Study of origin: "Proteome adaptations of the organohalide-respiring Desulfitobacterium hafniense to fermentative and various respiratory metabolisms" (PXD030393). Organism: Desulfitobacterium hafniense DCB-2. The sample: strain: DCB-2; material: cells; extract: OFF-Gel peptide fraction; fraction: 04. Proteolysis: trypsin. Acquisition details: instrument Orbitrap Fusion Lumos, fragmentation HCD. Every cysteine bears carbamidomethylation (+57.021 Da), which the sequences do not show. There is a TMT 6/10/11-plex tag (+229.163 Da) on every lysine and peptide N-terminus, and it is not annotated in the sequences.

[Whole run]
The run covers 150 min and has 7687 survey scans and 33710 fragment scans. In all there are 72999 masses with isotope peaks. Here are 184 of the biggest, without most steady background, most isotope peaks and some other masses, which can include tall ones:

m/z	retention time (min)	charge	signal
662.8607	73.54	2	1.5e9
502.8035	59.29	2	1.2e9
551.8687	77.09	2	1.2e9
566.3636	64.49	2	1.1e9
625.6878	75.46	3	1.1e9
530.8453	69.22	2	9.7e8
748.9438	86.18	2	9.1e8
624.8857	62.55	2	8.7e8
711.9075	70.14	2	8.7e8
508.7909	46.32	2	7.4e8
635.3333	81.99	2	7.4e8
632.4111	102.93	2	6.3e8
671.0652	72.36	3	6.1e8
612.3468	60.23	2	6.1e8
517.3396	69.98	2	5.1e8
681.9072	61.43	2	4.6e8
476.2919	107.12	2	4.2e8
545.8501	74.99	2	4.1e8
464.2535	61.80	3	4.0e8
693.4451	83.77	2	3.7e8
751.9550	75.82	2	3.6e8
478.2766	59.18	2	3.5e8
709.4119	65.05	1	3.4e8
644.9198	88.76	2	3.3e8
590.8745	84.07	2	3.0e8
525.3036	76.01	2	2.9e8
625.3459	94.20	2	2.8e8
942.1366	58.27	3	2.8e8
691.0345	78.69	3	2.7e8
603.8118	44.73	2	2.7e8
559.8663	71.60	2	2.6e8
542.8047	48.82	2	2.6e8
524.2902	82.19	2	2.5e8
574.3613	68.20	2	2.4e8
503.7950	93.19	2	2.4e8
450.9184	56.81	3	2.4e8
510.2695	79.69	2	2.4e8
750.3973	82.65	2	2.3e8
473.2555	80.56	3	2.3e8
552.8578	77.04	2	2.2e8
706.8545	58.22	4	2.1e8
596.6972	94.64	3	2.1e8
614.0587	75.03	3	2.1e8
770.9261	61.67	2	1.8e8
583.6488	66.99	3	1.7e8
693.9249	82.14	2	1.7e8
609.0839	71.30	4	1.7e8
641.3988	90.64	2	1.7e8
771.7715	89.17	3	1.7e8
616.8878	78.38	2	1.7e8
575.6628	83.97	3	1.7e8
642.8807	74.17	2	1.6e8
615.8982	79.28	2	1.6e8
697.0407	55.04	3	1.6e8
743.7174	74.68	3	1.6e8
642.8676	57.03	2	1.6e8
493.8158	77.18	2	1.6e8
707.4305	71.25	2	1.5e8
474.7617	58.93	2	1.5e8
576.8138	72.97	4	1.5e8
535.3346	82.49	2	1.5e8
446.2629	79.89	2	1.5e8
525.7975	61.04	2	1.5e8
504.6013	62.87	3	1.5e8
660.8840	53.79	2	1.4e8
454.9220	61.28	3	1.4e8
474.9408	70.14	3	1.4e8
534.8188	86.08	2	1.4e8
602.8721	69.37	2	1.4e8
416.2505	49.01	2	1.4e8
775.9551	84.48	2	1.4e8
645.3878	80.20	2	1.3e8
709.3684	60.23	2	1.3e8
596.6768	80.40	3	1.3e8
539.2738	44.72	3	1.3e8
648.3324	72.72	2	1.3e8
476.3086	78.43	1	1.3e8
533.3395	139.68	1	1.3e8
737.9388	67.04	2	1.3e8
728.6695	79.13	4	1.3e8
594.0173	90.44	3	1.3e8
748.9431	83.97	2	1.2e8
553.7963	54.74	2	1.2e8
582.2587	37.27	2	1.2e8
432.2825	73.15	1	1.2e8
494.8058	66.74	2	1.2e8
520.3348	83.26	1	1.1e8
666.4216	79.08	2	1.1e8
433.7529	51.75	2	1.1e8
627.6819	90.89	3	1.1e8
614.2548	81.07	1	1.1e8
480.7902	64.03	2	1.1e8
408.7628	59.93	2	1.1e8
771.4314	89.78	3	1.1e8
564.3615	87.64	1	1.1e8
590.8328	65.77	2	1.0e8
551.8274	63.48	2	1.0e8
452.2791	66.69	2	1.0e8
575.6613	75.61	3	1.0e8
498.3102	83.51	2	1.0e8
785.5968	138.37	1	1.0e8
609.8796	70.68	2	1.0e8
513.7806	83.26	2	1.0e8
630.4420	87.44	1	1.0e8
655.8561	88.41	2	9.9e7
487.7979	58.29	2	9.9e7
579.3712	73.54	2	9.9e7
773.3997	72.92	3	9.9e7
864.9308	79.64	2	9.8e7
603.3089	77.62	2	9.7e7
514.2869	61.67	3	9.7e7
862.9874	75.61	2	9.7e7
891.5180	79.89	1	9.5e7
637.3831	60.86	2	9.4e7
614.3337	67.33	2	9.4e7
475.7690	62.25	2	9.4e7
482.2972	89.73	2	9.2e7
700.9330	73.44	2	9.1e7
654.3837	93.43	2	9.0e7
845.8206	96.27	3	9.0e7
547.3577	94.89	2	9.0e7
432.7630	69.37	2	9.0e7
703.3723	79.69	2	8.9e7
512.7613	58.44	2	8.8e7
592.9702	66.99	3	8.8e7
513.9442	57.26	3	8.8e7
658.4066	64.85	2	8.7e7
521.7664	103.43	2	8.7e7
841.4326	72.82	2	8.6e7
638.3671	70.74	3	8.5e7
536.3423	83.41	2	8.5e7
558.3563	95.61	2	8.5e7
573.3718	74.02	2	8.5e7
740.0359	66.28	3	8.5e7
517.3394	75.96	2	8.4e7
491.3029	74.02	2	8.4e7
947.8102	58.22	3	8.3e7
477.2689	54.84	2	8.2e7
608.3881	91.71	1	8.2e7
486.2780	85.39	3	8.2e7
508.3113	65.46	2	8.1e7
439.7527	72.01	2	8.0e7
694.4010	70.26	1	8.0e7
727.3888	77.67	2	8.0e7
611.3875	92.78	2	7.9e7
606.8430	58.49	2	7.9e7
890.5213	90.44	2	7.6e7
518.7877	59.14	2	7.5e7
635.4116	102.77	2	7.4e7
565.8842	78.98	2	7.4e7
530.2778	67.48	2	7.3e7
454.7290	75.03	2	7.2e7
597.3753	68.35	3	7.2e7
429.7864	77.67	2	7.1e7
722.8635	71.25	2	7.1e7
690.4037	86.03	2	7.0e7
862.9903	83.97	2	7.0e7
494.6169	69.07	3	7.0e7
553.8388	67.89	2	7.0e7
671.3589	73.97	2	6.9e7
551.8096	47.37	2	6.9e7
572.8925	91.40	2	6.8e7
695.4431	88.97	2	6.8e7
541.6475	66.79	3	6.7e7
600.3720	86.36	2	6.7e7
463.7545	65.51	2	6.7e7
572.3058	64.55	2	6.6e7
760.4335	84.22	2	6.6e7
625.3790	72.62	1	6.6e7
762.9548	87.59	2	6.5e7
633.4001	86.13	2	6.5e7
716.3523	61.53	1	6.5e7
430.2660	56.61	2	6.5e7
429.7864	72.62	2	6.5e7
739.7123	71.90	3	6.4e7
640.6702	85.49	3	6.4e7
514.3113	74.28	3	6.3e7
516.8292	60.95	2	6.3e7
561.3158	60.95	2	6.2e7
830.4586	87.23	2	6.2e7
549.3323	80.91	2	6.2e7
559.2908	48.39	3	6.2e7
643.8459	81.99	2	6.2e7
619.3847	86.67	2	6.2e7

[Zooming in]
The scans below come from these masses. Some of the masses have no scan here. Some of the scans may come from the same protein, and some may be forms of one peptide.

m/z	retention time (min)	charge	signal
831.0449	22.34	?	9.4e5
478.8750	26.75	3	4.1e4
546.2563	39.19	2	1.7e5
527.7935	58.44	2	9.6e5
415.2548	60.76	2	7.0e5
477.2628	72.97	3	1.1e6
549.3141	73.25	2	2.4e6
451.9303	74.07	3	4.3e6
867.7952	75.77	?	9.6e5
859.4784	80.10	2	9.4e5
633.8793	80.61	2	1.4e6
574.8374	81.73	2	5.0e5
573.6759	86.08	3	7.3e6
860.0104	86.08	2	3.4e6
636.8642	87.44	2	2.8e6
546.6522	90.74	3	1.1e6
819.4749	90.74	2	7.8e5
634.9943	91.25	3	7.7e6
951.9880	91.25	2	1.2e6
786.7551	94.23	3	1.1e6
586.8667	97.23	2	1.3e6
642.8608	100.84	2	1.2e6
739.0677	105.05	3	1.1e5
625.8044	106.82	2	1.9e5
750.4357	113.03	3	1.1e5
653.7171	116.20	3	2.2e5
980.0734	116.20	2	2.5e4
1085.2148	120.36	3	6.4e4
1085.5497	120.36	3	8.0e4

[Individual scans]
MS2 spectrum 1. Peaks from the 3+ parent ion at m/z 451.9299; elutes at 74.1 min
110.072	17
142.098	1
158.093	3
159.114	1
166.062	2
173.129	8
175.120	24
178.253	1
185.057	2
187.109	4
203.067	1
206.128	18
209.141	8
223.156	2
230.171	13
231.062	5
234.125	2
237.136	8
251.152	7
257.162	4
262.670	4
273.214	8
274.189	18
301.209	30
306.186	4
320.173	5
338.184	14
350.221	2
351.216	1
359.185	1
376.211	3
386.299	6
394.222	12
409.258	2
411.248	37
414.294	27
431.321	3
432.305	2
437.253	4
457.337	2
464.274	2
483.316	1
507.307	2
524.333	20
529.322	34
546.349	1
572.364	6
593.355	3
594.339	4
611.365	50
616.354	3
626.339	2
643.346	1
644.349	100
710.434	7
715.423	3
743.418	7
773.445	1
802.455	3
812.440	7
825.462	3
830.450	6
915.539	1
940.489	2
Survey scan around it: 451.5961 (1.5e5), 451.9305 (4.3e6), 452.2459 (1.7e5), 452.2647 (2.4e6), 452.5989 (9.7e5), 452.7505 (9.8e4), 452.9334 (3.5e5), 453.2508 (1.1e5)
Annotation: 175.12 y1 +R, 274.19 y2 +V, 411.25 y3 +H, 206.13 y3 2+, 524.33 y4 +L, 262.67 y4 2+, 611.37 y5 +S, 306.19 y5 2+, 710.43 y6 +V, 825.46 y7 +D, 940.49 y8 +N(deam), 301.21 b1 +A, 414.29 b2 +L, 529.32 b3 +N(deam), 644.35 b4 +D, 743.42 b5 +V, 830.45 b6 +S, 158.09 y1-NH3, 257.16 y2-NH3, 394.22 y3-NH3, 507.31 y4-NH3, 593.36 y5-H2O, 594.34 y5-NH3, 626.34 b4-H2O, 812.44 b6-H2O, 273.21 a1, 386.30 a2, 616.35 a4, 715.42 a5, 802.46 a6, 159.11 int(VS-CO), 187.11 int(VS), 203.07 int(N(deam)D-CO), 209.14 int(HV-CO), 223.16 int(LH-CO), 231.06 int(N(deam)D), 237.14 int(HV), 251.15 int(LH), 320.17 int(SLH-H2O), 338.18 int(SLH), 350.22 int(LHV), 437.25 int(VSLH), 110.07 immonium H, 230.17 intact tag
Suggested sequence: ALN(deam)DVSLHVR
Chance of being right: 99%

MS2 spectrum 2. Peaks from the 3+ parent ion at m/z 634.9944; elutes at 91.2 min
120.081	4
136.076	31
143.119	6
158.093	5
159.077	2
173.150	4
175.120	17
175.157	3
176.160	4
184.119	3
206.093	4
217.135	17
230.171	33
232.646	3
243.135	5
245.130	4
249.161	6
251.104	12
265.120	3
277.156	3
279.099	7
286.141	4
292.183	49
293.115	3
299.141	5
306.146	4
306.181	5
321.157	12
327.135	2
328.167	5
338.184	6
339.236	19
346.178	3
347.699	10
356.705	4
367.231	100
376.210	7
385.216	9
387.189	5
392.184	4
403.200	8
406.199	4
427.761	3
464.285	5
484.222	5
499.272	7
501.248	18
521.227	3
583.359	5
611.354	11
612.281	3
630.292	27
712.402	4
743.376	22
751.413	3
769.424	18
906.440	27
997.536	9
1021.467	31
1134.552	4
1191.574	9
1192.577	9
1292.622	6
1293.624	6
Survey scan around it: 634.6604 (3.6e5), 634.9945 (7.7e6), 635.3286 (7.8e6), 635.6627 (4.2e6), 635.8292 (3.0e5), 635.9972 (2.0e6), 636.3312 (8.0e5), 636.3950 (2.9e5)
Annotation: 175.12 y1 +R, 338.18 y2 +Y, 501.25 y3 +Y, 630.29 y4 +E, 743.38 y5 +I, 906.44 y6 +Y, 1021.47 y7 +D, 1134.55 y8 +I, 1191.57 y9 +G, 1292.62 y10 +T, 367.23 b1 +H, 184.12 b1 2+, 464.29 b2 +P, 232.65 b2 2+, 611.35 b3 +F, 306.18 b3 2+, 712.40 b4 +T, 356.71 b4 2+, 769.42 b5 +G, 385.22 b5 2+, 997.54 b7 +ID, 499.27 b7 2+, 158.09 y1-NH3, 321.16 y2-NH3, 484.22 y3-NH3, 612.28 y4-H2O, 347.70 b4-H2O 2+, 751.41 b5-H2O, 376.21 b5-H2O 2+, 339.24 a1, 583.36 a3, 159.08 int(TG), 217.14 int(PF-CO), 243.14 int(IE), 245.13 int(PF), 249.16 int(YI-CO), 251.10 int(DY-CO), 265.12 int(EY-CO), 277.16 int(YI), 279.10 int(DY), 286.14 int(GID), 293.12 int(EY), 299.14 int(YY-CO), 306.15 int(FTG), 327.14 int(YY), 328.17 int(PFT-H2O), 346.18 int(PFT), 387.19 int(TGID), 392.18 int(IDY), 403.20 int(PFTG), 406.20 int(YIE), 521.23 int(DYIE), 120.08 immonium F, 136.08 immonium Y, 230.17 intact tag, 1192.58 y9 iso1, 1293.62 y10 iso1
Suggested sequence: HPFTGIDYIEYYR
Chance of being right: 99%

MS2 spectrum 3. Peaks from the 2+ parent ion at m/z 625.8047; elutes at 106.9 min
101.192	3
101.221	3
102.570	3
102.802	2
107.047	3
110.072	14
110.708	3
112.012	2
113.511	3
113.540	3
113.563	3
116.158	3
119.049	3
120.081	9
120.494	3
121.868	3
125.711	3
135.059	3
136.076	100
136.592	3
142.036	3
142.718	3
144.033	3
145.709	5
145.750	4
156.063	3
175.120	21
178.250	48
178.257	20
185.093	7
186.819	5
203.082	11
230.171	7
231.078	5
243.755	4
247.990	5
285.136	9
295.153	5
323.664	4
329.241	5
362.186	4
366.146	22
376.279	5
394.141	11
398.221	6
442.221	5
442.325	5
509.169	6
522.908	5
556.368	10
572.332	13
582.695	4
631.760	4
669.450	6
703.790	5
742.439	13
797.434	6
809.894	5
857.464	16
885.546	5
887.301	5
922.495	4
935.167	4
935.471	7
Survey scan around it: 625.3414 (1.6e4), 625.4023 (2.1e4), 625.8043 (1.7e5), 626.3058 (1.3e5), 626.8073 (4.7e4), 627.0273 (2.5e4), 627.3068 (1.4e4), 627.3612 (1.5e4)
Annotation: no ion series assigned
Suggested sequence: unidentified

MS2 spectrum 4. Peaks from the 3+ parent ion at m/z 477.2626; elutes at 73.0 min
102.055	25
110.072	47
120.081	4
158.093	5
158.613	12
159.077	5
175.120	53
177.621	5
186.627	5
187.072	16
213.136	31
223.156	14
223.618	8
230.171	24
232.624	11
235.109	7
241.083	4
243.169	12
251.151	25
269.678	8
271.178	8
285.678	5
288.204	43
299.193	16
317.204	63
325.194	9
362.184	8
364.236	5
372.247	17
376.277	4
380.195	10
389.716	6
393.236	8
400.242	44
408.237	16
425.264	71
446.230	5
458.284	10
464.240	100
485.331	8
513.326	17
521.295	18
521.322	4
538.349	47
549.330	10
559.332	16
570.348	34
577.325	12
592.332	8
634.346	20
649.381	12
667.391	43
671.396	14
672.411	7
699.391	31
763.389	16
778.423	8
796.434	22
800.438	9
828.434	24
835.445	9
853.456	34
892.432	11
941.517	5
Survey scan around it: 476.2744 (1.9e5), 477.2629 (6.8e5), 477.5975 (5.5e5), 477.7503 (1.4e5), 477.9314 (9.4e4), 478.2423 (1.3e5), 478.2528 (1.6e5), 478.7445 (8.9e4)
Annotation: 175.12 y1 +R, 288.20 y2 +L, 425.26 y3 +H, 213.14 y3 2+, 538.35 y4 +L, 269.68 y4 2+, 667.39 y5 +E, 796.43 y6 +E, 853.46 y7 +G, 317.20 b1 +S, 464.24 b2 +M(ox), 577.33 b3 +L, 634.35 b4 +G, 763.39 b5 +E, 892.43 b6 +E, 158.09 y1-NH3, 271.18 y2-NH3, 408.24 y3-NH3, 521.32 y4-NH3, 649.38 y5-H2O, 325.19 y5-H2O 2+, 778.42 y6-H2O, 389.72 y6-H2O 2+, 835.45 y7-H2O, 400.24 b2-CH4SO, 446.23 b2-H2O, 513.33 b3-CH4SO, 570.35 b4-CH4SO, 699.39 b5-CH4SO, 828.43 b6-CH4SO, 941.52 b7-CH4SO, 549.33 a3, 159.08 int(GE-CO), 187.07 int(GE), 223.16 int(LH-CO), 251.15 int(LH), 362.18 int(ELH-H2O), 364.24 int(LHL), 380.20 int(ELH), 102.06 immonium E, 110.07 immonium H, 230.17 intact tag
Suggested sequence: SM(ox)LGEELHLR
Chance of being right: 99%

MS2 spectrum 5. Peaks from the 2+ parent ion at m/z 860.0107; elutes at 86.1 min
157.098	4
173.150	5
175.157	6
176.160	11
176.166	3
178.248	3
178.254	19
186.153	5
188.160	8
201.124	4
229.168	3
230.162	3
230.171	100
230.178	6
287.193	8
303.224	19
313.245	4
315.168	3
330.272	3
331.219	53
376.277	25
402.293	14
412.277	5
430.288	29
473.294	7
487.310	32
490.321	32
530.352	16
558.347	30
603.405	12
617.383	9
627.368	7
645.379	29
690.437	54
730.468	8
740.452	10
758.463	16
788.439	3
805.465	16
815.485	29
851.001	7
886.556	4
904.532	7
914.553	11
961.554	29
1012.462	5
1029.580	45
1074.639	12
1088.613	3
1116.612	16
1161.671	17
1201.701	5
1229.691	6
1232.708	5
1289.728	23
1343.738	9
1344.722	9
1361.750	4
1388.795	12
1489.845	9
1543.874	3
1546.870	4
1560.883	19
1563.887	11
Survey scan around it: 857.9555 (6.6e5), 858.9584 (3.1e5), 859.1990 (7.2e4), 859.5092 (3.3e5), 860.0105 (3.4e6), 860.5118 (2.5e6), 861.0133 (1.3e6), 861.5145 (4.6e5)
Annotation: 376.28 y1 +K, 490.32 y2 +N, 603.41 y3 +L, 690.44 y4 +S, 805.47 y5 +D, 904.53 y6 +V, 961.55 y7 +G, 1074.64 y8 +L, 1161.67 y9 +S, 1232.71 y10 +A, 1289.73 y11 +G, 1388.80 y12 +V, 331.22 b1 +T, 430.29 b2 +V, 487.31 b3 +G, 558.35 b4 +A, 645.38 b5 +S, 758.46 b6 +L, 815.49 b7 +G, 914.55 b8 +V, 1029.58 b9 +D, 1116.61 b10 +S, 1229.69 b11 +L, 1343.74 b12 +N, 473.29 y2-NH3, 788.44 y5-NH3, 412.28 b2-H2O, 627.37 b5-H2O, 740.45 b6-H2O, 303.22 a1, 402.29 a2, 530.35 a4, 617.38 a5, 730.47 a6, 886.56 a8, 1088.61 a10, 1201.70 a11, 851.00 precursor-H2O 2+, 157.10 int(VG), 201.12 int(SL), 315.17 int(SLN), 230.17 intact tag
Suggested sequence: TVGASLGVDSLNK
Chance of being right: 99%

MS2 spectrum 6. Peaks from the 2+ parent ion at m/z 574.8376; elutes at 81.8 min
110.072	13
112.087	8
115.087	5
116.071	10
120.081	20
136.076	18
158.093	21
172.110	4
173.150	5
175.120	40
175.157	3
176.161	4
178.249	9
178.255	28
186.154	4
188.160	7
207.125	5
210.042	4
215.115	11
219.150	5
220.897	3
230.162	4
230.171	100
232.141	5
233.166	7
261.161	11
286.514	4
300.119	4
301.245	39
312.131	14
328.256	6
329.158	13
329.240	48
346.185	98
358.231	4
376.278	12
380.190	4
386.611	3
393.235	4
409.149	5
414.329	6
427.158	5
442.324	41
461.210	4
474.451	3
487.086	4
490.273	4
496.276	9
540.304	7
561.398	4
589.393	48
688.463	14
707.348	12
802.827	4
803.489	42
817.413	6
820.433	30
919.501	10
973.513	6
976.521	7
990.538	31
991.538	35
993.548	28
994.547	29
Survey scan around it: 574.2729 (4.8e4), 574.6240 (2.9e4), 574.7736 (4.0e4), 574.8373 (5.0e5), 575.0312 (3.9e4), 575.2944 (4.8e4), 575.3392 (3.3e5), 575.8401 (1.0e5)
Annotation: 175.12 y1 +R, 232.14 y2 +G, 346.19 y3 +N, 461.21 y4 +D, 707.35 y6 +FV, 820.43 y7 +I, 329.24 b1 +V, 442.32 b2 +I, 589.39 b3 +F, 688.46 b4 +V, 803.49 b5 +D, 158.09 y1-NH3, 215.12 y2-NH3, 329.16 y3-NH3, 301.25 a1, 414.33 a2, 561.40 a3, 233.17 int(IF-CO), 261.16 int(IF), 112.09 immonium R-NH3, 120.08 immonium F, 230.17 intact tag
Suggested sequence: VIFVDNGR
Chance of being right: 99%

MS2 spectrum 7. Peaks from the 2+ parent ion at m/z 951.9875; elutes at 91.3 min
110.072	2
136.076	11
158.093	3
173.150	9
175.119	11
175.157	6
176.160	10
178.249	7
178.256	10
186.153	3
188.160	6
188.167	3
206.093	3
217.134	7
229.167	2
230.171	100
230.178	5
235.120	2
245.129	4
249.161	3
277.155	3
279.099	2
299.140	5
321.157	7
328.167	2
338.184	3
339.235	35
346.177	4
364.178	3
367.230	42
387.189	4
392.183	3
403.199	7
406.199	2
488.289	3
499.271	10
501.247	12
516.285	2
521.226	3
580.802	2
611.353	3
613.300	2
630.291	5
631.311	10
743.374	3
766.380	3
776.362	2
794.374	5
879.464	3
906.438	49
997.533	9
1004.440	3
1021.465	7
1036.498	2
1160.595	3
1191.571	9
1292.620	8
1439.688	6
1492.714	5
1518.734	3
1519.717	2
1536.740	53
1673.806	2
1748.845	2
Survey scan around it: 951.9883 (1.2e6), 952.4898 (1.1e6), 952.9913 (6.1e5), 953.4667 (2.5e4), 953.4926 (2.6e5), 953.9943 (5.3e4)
Same neutral mass as scan 2, in a different charge state and at about the same time. Shared peaks include that scan's y2, y3, y4, y5, y6, y7, y9 and y10.
Annotation: 175.12 y1 +R, 338.18 y2 +Y, 501.25 y3 +Y, 630.29 y4 +E, 743.37 y5 +I, 906.44 y6 +Y, 1021.47 y7 +D, 1191.57 y9 +GI, 1292.62 y10 +T, 1439.69 y11 +F, 1536.74 y12 +P, 367.23 b1 +H, 611.35 b3 +PF, 997.53 b7, 499.27 b7 2+, 1160.60 b8 +Y, 580.80 b8 2+, 158.09 y1-NH3, 321.16 y2-NH3, 1004.44 y7-NH3, 1518.73 y12-H2O, 1519.72 y12-NH3, 339.24 a1, 217.13 int(PF-CO), 245.13 int(PF), 249.16 int(YI-CO), 277.16 int(YI), 279.10 int(DY), 328.17 int(PFT-H2O), 346.18 int(PFT), 387.19 int(TGID), 392.18 int(IDY), 403.20 int(PFTG), 406.20 int(YIE), 516.29 int(PFTGI), 521.23 int(DYIE), 631.31 int(PFTGID), 110.07 immonium H, 136.08 immonium Y, 230.17 intact tag
Suggested sequence: HPFTGIDYIEYYR
Chance of being right: 99%

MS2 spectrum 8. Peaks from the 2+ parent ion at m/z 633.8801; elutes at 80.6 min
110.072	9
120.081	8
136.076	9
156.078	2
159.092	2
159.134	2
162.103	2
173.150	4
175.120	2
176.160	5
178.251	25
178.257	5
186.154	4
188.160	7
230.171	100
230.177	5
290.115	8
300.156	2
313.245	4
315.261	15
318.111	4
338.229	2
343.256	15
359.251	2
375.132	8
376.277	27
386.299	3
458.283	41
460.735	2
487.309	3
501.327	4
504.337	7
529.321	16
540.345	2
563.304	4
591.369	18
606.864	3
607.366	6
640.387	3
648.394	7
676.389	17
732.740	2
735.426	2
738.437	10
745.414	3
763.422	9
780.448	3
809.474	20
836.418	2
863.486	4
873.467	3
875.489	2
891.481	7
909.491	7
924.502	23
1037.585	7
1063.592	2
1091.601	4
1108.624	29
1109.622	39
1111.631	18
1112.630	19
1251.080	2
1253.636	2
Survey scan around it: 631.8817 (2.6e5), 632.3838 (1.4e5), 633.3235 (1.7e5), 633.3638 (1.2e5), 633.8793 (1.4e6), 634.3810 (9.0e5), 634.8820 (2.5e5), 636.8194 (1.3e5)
Annotation: 376.28 y1 +K, 504.34 y2 +Q, 591.37 y3 +S, 738.44 y4 +F, 809.47 y5 +A, 924.50 y6 +D, 343.26 b1 +I, 458.28 b2 +D, 529.32 b3 +A, 676.39 b4 +F, 763.42 b5 +S, 891.48 b6 +Q, 359.25 y1-NH3, 487.31 y2-NH3, 745.41 b5-H2O, 873.47 b6-H2O, 315.26 a1, 501.33 a3, 648.39 a4, 735.43 a5, 863.49 a6, 120.08 immonium F, 230.17 intact tag
Suggested sequence: IDAFSQK
Chance of being right: 99%

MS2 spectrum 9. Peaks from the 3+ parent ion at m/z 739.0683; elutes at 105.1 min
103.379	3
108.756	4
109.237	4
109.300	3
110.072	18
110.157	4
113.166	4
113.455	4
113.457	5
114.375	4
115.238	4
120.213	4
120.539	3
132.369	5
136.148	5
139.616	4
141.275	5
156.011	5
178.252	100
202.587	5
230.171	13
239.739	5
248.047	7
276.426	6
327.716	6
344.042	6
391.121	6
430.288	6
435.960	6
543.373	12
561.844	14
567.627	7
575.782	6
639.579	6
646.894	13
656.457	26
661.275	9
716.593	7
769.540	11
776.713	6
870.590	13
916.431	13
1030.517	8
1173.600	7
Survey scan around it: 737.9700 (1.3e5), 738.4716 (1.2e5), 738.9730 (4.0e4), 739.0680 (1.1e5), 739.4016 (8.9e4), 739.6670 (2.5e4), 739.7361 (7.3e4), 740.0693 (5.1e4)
Annotation: 430.29 b2 +SI, 543.37 b3 +I, 656.46 b4 +L, 769.54 b5 +I, 870.59 b6 +T, 561.84 b8 2+ +HD, 646.89 b10 2+ +LG, 661.28 y6-CH4SO, 916.43 y9-CH4SO, 110.07 immonium H, 230.17 intact tag
Suggested sequence: SIILITHDLGVVAGM(ox)CDR
Chance of being right: 80%

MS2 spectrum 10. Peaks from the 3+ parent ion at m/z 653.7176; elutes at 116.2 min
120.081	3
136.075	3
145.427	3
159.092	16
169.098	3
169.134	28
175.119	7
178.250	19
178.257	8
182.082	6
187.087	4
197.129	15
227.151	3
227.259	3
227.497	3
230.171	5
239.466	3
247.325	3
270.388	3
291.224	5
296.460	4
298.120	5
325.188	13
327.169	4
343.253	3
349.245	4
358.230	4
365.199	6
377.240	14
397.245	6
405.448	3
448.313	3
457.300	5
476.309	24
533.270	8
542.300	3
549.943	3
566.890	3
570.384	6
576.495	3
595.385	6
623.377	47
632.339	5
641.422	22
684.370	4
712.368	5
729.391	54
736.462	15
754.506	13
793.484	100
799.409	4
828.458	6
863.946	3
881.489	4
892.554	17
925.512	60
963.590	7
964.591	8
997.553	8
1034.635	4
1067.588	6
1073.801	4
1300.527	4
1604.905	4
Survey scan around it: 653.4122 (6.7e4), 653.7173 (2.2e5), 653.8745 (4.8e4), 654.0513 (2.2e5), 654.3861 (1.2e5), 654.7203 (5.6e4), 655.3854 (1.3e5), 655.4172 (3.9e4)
Annotation: 175.12 y1 +R, 533.27 y4 +QTE, 632.34 y5 +V, 729.39 y6 +P, 365.20 y6 2+, 828.46 y7 +V, 925.51 y8 +P, 1067.59 y10 +AA, 377.24 b1 +F, 476.31 b2 +V, 623.38 b3 +F, 736.46 b4 +I, 793.48 b5 +G, 892.55 b6 +V, 963.59 b7 +A, 1034.64 b8 +A, 712.37 y6-NH3, 349.25 a1, 448.31 a2, 595.39 a3, 169.10 int(AP), 169.13 int(PV-CO), 197.13 int(PV), 325.19 int(PVQ), 120.08 immonium F, 230.17 intact tag
Suggested sequence: FVFIGVAAPVPVQTER
Chance of being right: 99%

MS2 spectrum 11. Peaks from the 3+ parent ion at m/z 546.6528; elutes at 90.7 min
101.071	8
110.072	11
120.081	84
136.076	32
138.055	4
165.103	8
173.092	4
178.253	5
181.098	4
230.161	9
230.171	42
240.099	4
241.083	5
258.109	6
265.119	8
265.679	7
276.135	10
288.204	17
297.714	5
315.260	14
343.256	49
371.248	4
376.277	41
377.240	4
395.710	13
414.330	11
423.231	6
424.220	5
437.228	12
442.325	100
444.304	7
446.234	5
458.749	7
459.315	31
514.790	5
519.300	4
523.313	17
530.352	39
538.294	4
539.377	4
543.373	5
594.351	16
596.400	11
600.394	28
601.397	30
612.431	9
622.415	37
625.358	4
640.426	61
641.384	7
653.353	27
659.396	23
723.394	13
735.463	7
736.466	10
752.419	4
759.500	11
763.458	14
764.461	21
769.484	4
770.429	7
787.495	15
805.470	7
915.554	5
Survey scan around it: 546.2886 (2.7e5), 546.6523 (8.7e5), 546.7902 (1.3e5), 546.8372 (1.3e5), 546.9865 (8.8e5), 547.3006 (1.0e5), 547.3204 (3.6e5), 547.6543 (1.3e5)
Annotation: 376.28 y1 +K, 523.31 y2 +M(ox), 594.35 y3 +A, 723.39 y4 +E, 343.26 b1 +L, 442.33 b2 +V, 539.38 b3 +P, 640.43 b4 +T, 787.50 b5 +F, 915.55 b6 +Q, 459.32 y2-CH4SO, 530.35 y3-CH4SO, 659.40 y4-CH4SO, 622.42 b4-H2O, 769.48 b5-H2O, 315.26 a1, 414.33 a2, 612.43 a4, 759.50 a5, 240.10 int(QE-H2O), 258.11 int(QE), 276.14 int(FQ), 101.07 immonium Q, 120.08 immonium F, 230.17 intact tag
Suggested sequence: LVPTFQEAM(ox)K
Chance of being right: 99%

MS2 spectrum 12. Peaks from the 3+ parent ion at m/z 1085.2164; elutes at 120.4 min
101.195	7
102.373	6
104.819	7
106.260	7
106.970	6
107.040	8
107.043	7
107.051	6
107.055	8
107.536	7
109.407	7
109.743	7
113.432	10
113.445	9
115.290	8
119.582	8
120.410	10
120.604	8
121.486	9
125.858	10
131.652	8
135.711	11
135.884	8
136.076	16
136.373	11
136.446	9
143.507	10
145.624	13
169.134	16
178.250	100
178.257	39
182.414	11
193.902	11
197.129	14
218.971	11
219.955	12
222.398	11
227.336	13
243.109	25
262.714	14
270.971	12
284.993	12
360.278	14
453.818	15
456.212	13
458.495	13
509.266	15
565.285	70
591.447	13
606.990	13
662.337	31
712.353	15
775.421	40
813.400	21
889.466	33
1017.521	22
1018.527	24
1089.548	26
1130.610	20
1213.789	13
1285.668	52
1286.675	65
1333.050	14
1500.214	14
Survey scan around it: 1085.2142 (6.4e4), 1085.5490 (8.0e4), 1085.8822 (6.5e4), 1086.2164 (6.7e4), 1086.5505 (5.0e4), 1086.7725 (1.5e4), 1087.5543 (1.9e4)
Annotation: 712.35 y6, 813.40 y7 +T, 1089.55 y9 +YI, 1285.67 y11 +PV, 565.29 b3 +GYD, 662.34 b4 +P, 775.42 b5 +I, 889.47 b6 +N, 1017.52 b7 +Q, 1130.61 b8 +L, 136.08 immonium Y, 1018.53 b7 iso1, 1286.68 y11 iso1
Suggested sequence: GYDPINQLVGYLM(ox)SGDPVYITSHNQAR
Chance of being right: 90%

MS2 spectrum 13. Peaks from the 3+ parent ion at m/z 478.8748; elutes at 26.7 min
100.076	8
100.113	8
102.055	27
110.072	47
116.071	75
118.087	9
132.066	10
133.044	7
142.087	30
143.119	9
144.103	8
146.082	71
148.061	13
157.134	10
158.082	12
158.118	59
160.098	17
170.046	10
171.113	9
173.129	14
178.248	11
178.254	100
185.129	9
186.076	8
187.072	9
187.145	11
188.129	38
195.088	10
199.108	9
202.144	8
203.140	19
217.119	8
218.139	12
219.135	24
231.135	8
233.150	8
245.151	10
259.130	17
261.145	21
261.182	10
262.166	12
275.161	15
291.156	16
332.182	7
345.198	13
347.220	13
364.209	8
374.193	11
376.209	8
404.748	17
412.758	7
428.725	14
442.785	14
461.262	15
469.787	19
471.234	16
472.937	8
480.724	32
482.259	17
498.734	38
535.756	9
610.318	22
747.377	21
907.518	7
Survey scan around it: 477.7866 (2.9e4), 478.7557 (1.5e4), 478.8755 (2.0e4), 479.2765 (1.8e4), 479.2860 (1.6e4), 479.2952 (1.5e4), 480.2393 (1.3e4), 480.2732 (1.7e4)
Annotation: 148.06 y1 +E, 345.20 b1 +D, 482.26 b2 +H, 610.32 b3 +Q, 747.38 b4 +H, 374.19 b4 2+, 471.23 b6 2+ +HG, 535.76 b7 2+ +E, 187.07 y2-H2O, 102.06 immonium E, 110.07 immonium H, 133.04 immonium C(cam)
Suggested sequence: DHQHHGECGE
Chance of being right: 90%

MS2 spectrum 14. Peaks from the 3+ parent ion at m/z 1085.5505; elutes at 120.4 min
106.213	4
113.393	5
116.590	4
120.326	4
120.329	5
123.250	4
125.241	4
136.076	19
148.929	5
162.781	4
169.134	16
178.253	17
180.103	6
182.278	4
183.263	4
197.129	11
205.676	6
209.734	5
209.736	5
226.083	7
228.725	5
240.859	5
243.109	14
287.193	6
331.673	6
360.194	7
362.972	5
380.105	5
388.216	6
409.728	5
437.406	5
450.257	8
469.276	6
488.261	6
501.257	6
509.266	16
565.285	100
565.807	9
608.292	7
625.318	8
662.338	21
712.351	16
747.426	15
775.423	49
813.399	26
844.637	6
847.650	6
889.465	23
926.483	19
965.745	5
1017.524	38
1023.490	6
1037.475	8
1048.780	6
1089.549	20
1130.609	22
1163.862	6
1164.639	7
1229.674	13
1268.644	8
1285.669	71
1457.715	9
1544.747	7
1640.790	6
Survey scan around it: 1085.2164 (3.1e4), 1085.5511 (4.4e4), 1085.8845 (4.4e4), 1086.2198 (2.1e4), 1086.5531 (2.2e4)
Annotation: 488.26 y4, 625.32 y5 +H, 712.35 y6 +S, 813.40 y7 +T, 926.48 y8 +I, 1089.55 y9 +Y, 1285.67 y11 +PV, 1457.72 y13 +GD, 1544.75 y14 +S, 287.19 b1 +G, 450.26 b2 +Y, 565.29 b3 +D, 662.34 b4 +P, 775.42 b5 +I, 889.47 b6 +N, 1017.52 b7 +Q, 1130.61 b8 +L, 1229.67 b9 +V, 608.29 y5-NH3, 1268.64 y11-NH3, 747.43 a5, 169.13 int(PV-CO), 197.13 int(PV), 243.11 int(NQ), 360.19 int(PVY), 469.28 int(INQL), 136.08 immonium Y
Suggested sequence: GYDPINQLVGYLM(ox)SGDPVYITSHNQAR selected as M+1
Chance of being right: 99%

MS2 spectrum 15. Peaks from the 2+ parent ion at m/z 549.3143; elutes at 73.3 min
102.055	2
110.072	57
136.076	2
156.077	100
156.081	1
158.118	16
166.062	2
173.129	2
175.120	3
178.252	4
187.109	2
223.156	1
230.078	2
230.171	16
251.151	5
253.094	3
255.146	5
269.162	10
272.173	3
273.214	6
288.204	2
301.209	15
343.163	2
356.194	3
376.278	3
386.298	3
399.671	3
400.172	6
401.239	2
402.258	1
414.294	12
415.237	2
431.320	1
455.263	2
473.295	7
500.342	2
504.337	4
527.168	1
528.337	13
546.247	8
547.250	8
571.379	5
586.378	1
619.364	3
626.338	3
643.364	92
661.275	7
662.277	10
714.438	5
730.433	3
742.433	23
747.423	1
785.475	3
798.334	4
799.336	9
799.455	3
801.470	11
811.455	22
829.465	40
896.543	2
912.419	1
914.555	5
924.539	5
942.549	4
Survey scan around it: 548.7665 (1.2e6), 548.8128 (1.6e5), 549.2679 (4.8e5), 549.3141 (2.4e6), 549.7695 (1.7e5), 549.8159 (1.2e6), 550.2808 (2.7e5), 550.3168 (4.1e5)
Annotation: 156.08 y1 +H, 269.16 y2 +L, 356.19 y3 +S, 455.26 y4 +V, 301.21 b1 +A, 414.29 b2 +L, 528.34 b3 +N, 643.36 b4 +D, 742.43 b5 +V, 829.47 b6 +S, 942.55 b7 +L, 251.15 y2-H2O, 626.34 b4-NH3, 811.46 b6-H2O, 924.54 b7-H2O, 273.21 a1, 386.30 a2, 500.34 a3, 714.44 a5, 801.47 a6, 914.56 a7, 187.11 int(VS), 230.08 int(ND), 343.16 int(LND), 110.07 immonium H, 230.17 intact tag
Suggested sequence: ALNDVSLH
Chance of being right: 99%

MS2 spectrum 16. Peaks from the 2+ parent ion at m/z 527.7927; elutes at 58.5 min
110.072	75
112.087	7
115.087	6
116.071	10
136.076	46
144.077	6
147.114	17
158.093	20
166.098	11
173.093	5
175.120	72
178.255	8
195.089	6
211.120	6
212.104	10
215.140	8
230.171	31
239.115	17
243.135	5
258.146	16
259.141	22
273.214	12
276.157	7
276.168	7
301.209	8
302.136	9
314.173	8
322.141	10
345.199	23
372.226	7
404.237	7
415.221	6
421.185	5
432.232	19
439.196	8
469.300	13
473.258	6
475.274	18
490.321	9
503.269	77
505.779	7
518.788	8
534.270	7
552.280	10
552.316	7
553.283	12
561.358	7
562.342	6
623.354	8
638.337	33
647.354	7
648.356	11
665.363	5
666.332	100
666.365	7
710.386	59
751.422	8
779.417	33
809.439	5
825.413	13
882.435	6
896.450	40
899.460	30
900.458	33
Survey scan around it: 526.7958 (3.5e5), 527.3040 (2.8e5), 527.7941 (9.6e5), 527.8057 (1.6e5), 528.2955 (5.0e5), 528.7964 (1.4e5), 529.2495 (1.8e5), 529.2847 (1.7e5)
Annotation: 175.12 y1 +R, 276.17 y2 +T, 552.32 y4 +YL, 623.35 y5 +A, 710.39 y6 +S, 345.20 b1 +D, 432.23 b2 +S, 503.27 b3 +A, 666.33 b4 +Y, 779.42 b5 +L, 158.09 y1-NH3, 259.14 y2-NH3, 372.23 y3-NH3, 404.24 a2, 475.27 a3, 638.34 a4, 751.42 a5, 518.79 precursor-H2O 2+, 215.14 int(LT), 322.14 int(SAY), 112.09 immonium R-NH3, 136.08 immonium Y, 230.17 intact tag
Suggested sequence: DSAYLTR
Chance of being right: 99%
Apparently also in the isolation window: APAPGGEPNAGGK [z=3] - 469.30 b3, 490.32 y3, 561.36 y4, 809.44 b7

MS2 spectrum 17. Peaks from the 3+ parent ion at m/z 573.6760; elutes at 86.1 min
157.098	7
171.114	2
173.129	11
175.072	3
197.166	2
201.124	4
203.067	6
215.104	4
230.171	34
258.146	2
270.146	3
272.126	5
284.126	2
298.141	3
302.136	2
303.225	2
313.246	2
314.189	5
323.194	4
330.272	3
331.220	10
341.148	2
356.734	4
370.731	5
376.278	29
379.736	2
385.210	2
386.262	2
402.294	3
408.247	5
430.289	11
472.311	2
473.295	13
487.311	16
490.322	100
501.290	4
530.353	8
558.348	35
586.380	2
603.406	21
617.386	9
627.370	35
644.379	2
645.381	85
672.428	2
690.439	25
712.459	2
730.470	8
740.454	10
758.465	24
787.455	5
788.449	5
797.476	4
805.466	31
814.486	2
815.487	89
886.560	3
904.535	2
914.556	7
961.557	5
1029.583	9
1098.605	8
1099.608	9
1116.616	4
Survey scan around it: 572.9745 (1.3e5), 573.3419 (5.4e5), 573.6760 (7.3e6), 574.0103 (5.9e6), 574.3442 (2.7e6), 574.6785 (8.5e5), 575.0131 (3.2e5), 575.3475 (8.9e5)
Same neutral mass as scan 5, at another charge and at about the same time. Recurring here: scan 5's b10, y1, y2, y3, y4, y5, y6 and y7.
Annotation: 376.28 y1 +K, 490.32 y2 +N, 603.41 y3 +L, 690.44 y4 +S, 805.47 y5 +D, 904.54 y6 +V, 961.56 y7 +G, 331.22 b1 +T, 430.29 b2 +V, 487.31 b3 +G, 558.35 b4 +A, 645.38 b5 +S, 758.47 b6 +L, 815.49 b7 +G, 914.56 b8 +V, 1029.58 b9 +D, 1116.62 b10 +S, 472.31 y2-H2O, 473.30 y2-NH3, 586.38 y3-NH3, 672.43 y4-H2O, 787.46 y5-H2O, 627.37 b5-H2O, 740.45 b6-H2O, 797.48 b7-H2O, 1098.61 b10-H2O, 303.23 a1, 402.29 a2, 530.35 a4, 617.39 a5, 730.47 a6, 886.56 a8, 157.10 int(VG), 171.11 int(LG), 173.13 int(SL-CO), 175.07 int(DS-CO), 201.12 int(SL), 203.07 int(DS), 215.10 int(VD), 258.15 int(SLG), 272.13 int(GVD), 284.13 int(VDS-H2O), 302.14 int(VDS), 385.21 int(LGVD), 230.17 intact tag, 1099.61 b10-H2O iso1
Suggested sequence: TVGASLGVDSLNK
Chance of being right: 99%

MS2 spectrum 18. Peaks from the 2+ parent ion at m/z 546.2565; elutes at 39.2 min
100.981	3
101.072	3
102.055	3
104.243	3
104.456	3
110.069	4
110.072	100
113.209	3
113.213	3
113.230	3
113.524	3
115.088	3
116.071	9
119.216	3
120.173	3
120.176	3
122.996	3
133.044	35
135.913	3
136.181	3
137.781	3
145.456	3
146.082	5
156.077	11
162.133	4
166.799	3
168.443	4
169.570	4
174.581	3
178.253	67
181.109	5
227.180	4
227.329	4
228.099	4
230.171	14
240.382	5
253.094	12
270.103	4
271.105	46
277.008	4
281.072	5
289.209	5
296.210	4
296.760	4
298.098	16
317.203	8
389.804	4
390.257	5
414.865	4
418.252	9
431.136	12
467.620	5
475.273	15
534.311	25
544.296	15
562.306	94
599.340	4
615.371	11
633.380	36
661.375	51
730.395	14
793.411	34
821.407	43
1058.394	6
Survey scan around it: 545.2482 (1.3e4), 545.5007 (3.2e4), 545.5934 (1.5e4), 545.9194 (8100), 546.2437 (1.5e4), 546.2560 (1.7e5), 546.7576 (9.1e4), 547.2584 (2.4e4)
Annotation: 271.11 y2 +HD, 431.14 y3 +C, 317.20 b1 +S, 418.25 b2 +T, 475.27 b3 +G, 562.31 b4 +S, 661.38 b5 +V, 821.41 b6 +C, 253.09 y2-H2O, 544.30 b4-H2O, 289.21 a1, 390.26 a2, 534.31 a4, 633.38 a5, 793.41 a6, 270.10 int(CH-CO), 298.10 int(CH), 110.07 immonium H, 133.04 immonium C(cam), 230.17 intact tag
Suggested sequence: STGSVCHD
Chance of being right: 98%

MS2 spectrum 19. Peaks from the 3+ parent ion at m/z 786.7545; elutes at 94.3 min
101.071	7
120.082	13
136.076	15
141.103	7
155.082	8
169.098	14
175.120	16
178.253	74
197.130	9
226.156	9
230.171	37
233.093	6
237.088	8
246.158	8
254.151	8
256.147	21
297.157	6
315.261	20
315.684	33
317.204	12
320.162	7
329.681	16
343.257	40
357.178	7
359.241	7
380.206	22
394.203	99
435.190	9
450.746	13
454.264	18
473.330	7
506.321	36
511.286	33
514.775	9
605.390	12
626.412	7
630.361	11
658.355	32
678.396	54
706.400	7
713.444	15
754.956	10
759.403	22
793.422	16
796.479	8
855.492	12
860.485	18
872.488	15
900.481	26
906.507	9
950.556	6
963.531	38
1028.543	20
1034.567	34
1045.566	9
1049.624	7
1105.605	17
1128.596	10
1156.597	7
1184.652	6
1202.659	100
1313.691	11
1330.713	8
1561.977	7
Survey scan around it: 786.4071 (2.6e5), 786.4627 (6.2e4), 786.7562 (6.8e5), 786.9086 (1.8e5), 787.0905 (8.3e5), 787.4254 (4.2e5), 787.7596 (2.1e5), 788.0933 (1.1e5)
Annotation: 175.12 y1 +R, 246.16 y2 +A, 359.24 y3 +I, 678.40 y6 +TAF, 793.42 y7 +D, 906.51 y8 +L, 963.53 y9 +G, 1034.57 y10 +A, 1105.61 y11 +A, 1202.66 y12 +P, 1330.71 y13 +Q, 317.20 b1 +S, 454.26 b2 +H, 511.29 b3 +G, 256.15 b3 2+, 658.36 b4 +F, 329.68 b4 2+, 394.20 b5 2+ +E, 900.48 b6 +I, 450.75 b6 2+, 1028.54 b7 +Q, 514.78 b7 2+, 1156.60 b8 +Q, 1184.65 y12-H2O, 1313.69 y13-NH3, 630.36 a4, 872.49 a6, 141.10 int(PA-CO), 169.10 int(PA), 297.16 int(QPA), 320.16 int(TAF), 357.18 int(AGLD), 435.19 int(DTAF), 101.07 immonium Q, 120.08 immonium F, 230.17 intact tag
Suggested sequence: SHGFEIQQPAAGLDTAFIAR
Chance of being right: 99%

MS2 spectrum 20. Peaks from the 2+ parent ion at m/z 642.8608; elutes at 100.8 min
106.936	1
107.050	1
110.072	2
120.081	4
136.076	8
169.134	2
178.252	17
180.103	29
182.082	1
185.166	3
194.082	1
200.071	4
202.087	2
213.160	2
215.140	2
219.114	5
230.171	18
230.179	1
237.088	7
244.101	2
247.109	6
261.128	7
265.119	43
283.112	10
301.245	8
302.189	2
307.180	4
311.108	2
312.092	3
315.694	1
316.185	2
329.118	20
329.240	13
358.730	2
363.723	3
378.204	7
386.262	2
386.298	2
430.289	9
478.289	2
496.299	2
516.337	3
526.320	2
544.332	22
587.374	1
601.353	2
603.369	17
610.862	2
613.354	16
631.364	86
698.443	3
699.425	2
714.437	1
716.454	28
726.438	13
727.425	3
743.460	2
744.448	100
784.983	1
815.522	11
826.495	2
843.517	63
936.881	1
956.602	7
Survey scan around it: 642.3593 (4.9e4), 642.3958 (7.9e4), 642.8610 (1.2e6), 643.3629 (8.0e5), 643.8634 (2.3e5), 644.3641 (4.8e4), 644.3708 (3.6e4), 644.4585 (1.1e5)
Annotation: 182.08 y1 +Y, 329.12 y2 +M(ox), 329.24 b1 +V, 430.29 b2 +T, 544.33 b3 +N, 631.36 b4 +S, 744.45 b5 +L, 843.52 b6 +V, 956.60 b7 +I, 265.12 y2-CH4SO, 311.11 y2-H2O, 378.20 y3-CH4SO, 526.32 b3-H2O, 613.35 b4-H2O, 726.44 b5-H2O, 727.43 b5-NH3, 826.50 b6-NH3, 301.25 a1, 516.34 a3, 603.37 a4, 716.45 a5, 815.52 a6, 610.86 precursor-CH4SO 2+, 185.17 int(LV-CO), 213.16 int(LV), 261.13 int(IM(ox)), 136.08 immonium Y, 230.17 intact tag
Suggested sequence: VTNSLVIM(ox)Y
Chance of being right: 99%

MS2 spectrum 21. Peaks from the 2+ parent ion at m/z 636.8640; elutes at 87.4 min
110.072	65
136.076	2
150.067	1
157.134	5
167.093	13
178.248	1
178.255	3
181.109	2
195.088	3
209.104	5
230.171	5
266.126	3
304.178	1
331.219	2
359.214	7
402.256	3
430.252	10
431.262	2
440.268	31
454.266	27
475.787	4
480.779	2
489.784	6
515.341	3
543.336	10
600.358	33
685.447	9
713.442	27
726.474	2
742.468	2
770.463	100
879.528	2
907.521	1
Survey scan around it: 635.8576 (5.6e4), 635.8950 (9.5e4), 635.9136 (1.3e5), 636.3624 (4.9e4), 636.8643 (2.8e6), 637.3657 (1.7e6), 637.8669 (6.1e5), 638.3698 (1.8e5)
Annotation: 359.21 b1 +E, 430.25 b2 +A, 543.34 b3 +L, 600.36 b4 +G, 713.44 b5 +L, 770.46 b6 +G, 907.52 b7 +H, 454.27 b7 2+, 489.78 b8 2+ +A, 480.78 b8-H2O 2+, 331.22 a1, 402.26 a2, 515.34 a3, 685.45 a5, 742.47 a6, 879.53 a7, 167.09 int(GH-CO), 181.11 int(HA-CO), 195.09 int(GH), 209.10 int(HA), 266.13 int(GHA), 110.07 immonium H, 136.08 immonium Y, 230.17 intact tag
Suggested sequence: EALGLGHAIY
Chance of being right: 99%

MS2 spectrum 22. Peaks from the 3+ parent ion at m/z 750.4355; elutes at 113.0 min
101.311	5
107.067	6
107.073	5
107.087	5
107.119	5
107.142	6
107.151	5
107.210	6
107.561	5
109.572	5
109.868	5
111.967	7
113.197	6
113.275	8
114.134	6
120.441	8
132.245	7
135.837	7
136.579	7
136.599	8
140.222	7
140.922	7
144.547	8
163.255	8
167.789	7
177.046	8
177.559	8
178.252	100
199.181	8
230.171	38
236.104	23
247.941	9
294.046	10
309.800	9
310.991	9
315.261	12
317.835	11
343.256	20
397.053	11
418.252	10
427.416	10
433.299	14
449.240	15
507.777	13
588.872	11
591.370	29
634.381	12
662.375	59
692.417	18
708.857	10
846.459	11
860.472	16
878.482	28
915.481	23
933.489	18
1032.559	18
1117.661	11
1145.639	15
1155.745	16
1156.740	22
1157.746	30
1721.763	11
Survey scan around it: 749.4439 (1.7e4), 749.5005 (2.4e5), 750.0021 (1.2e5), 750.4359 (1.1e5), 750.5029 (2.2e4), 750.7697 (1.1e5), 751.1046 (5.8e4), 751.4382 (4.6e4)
Annotation: 433.30 y2 +GK, 591.37 y4 +GT, 692.42 y5 +T, 878.48 y7 +GE, 418.25 b2 +TS, 662.38 b4 +PF, 846.46 b6 +PS, 933.49 b7 +S, 1032.56 b8 +V, 1145.64 b9 +L, 860.47 y7-H2O, 915.48 b7-H2O, 634.38 a4, 230.17 intact tag
Suggested sequence: TSPFPSSVLLLGETGTGK
Chance of being right: 99%

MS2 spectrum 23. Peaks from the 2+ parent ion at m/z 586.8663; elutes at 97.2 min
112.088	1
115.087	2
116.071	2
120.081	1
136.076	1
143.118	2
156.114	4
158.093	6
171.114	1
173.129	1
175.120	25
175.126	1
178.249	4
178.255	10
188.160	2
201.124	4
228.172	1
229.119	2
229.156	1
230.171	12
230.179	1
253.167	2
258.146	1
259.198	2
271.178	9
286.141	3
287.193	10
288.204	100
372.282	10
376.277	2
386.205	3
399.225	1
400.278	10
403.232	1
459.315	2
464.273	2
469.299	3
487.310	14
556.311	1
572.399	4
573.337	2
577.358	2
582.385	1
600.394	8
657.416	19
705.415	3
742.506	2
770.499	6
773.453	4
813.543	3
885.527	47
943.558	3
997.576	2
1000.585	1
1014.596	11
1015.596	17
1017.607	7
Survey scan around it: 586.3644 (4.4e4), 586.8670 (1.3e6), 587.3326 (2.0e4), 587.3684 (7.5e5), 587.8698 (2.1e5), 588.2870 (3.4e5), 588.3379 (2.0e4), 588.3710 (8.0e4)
Annotation: 175.12 y1 +R, 288.20 y2 +L, 403.23 y3 +D, 573.34 y5 +GL, 773.45 y7 +SL, 287.19 b1 +G, 400.28 b2 +I, 487.31 b3 +S, 600.39 b4 +L, 657.42 b5 +G, 770.50 b6 +L, 885.53 b7 +D, 158.09 y1-NH3, 271.18 y2-NH3, 386.21 y3-NH3, 556.31 y5-NH3, 469.30 b3-H2O, 582.39 b4-H2O, 259.20 a1, 372.28 a2, 459.32 a3, 572.40 a4, 742.51 a6, 143.12 int(LG-CO), 171.11 int(LG), 173.13 int(IS-CO), 201.12 int(IS), 229.12 int(LD), 258.15 int(SLG), 286.14 int(GLD), 399.23 int(LGLD), 112.09 immonium R-NH3, 230.17 intact tag
Suggested sequence: GISLGLDLR
Chance of being right: 99%

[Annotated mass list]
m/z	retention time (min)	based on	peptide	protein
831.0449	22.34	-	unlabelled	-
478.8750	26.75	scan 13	DHQHHGECGE	Dinitrogenase iron-molybdenum cofactor biosynthesis protein (B8FRB1)
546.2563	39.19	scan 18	STGSVCHD	Dinitrogenase iron-molybdenum cofactor biosynthesis protein (B8FRB1)
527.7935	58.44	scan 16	DSAYLTR	Sigma54 specific transcriptional regulator, Fis family (B8FXK8)
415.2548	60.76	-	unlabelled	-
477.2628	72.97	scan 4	SM(ox)LGEELHLR	4Fe-4S ferredoxin-type domain-containing protein (B8FYL0)
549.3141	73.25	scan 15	ALNDVSLH	Oligopeptide/dipeptide ABC transporter, ATPase subunit (B8FZY0)
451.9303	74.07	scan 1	ALN(deam)DVSLHVR	Oligopeptide/dipeptide ABC transporter, ATPase subunit (B8FZY0)
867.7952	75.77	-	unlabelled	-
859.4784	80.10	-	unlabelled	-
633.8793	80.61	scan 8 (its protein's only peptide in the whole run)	IDAFSQK	Gamma-glutamyltransferase (B8FS95) (rests on one peptide)
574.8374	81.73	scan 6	VIFVDNGR	4Fe-4S ferredoxin-type domain-containing protein (B8FYL0)
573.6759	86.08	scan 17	TVGASLGVDSLNK	secD
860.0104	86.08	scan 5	TVGASLGVDSLNK	secD
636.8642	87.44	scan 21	EALGLGHAIY	UTP--glucose-1-phosphate uridylyltransferase (B8FWL7)
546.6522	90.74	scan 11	LVPTFQEAM(ox)K	4Fe-4S ferredoxin-type domain-containing protein (B8FYL0)
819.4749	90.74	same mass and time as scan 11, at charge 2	LVPTFQEAM(ox)K	4Fe-4S ferredoxin-type domain-containing protein (B8FYL0)
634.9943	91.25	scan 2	HPFTGIDYIEYYR	Coenzyme F420:L-glutamate ligase-like domain-containing protein (B8G0H1)
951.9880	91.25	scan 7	HPFTGIDYIEYYR	Coenzyme F420:L-glutamate ligase-like domain-containing protein (B8G0H1)
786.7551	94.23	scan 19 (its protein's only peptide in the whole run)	SHGFEIQQPAAGLDTAFIAR	Peptidase M20 domain-containing protein 2 (B8FW36) (rests on one peptide)
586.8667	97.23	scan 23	GISLGLDLR	secD
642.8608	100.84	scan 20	VTNSLVIM(ox)Y	Methyl-accepting chemotaxis sensory transducer with Cache sensor (Q24S23)
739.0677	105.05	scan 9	SIILITHDLGVVAGM(ox)CDR (uncertain)	Oligopeptide/dipeptide ABC transporter, ATPase subunit (B8FZY0), if the peptide is right
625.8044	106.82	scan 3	unlabelled	-
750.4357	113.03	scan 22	TSPFPSSVLLLGETGTGK	Sigma54 specific transcriptional regulator, Fis family (B8FXK8)
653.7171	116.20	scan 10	FVFIGVAAPVPVQTER	Cupin 2 conserved barrel domain protein (B8FVI4)
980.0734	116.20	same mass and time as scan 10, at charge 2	FVFIGVAAPVPVQTER	Cupin 2 conserved barrel domain protein (B8FVI4)
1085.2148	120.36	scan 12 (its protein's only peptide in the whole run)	GYDPINQLVGYLM(ox)SGDPVYITSHNQAR	Dhaf_3564 (rests on one peptide)
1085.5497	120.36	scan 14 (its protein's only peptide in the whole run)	GYDPINQLVGYLM(ox)SGDPVYITSHNQAR selected as M+1	Dhaf_3564 (rests on one peptide)

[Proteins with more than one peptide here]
- Scans 1 and 15: 2 peptides of Oligopeptide/dipeptide ABC transporter, ATPase subunit (Dhaf_3018, B8FZY0). These scans cover residues 24-33 of its 335 residues. Scan 9 may belong here too.
- Scans 4, 6 and 11: 3 peptides of 4Fe-4S ferredoxin-type domain-containing protein (Dhaf_2910, B8FYL0). These scans cover residues 110-119, 240-249 and 294-301 of its 400 residues.
- Scans 5, 17 and 23: 2 peptides of Multifunctional fusion protein (secD, B8FQU8). These scans cover residues 33-41 and 228-240 of its 735 residues.
- Scans 13 and 18: 2 peptides of Dinitrogenase iron-molybdenum cofactor biosynthesis protein (Dhaf_1986, B8FRB1). These scans cover residues 103-119 of its 119 residues.
- Scans 16 and 22: 2 peptides of Sigma54 specific transcriptional regulator, Fis family (Dhaf_4608, B8FXK8). These scans cover residues 262-268 and 364-381 of its 666 residues.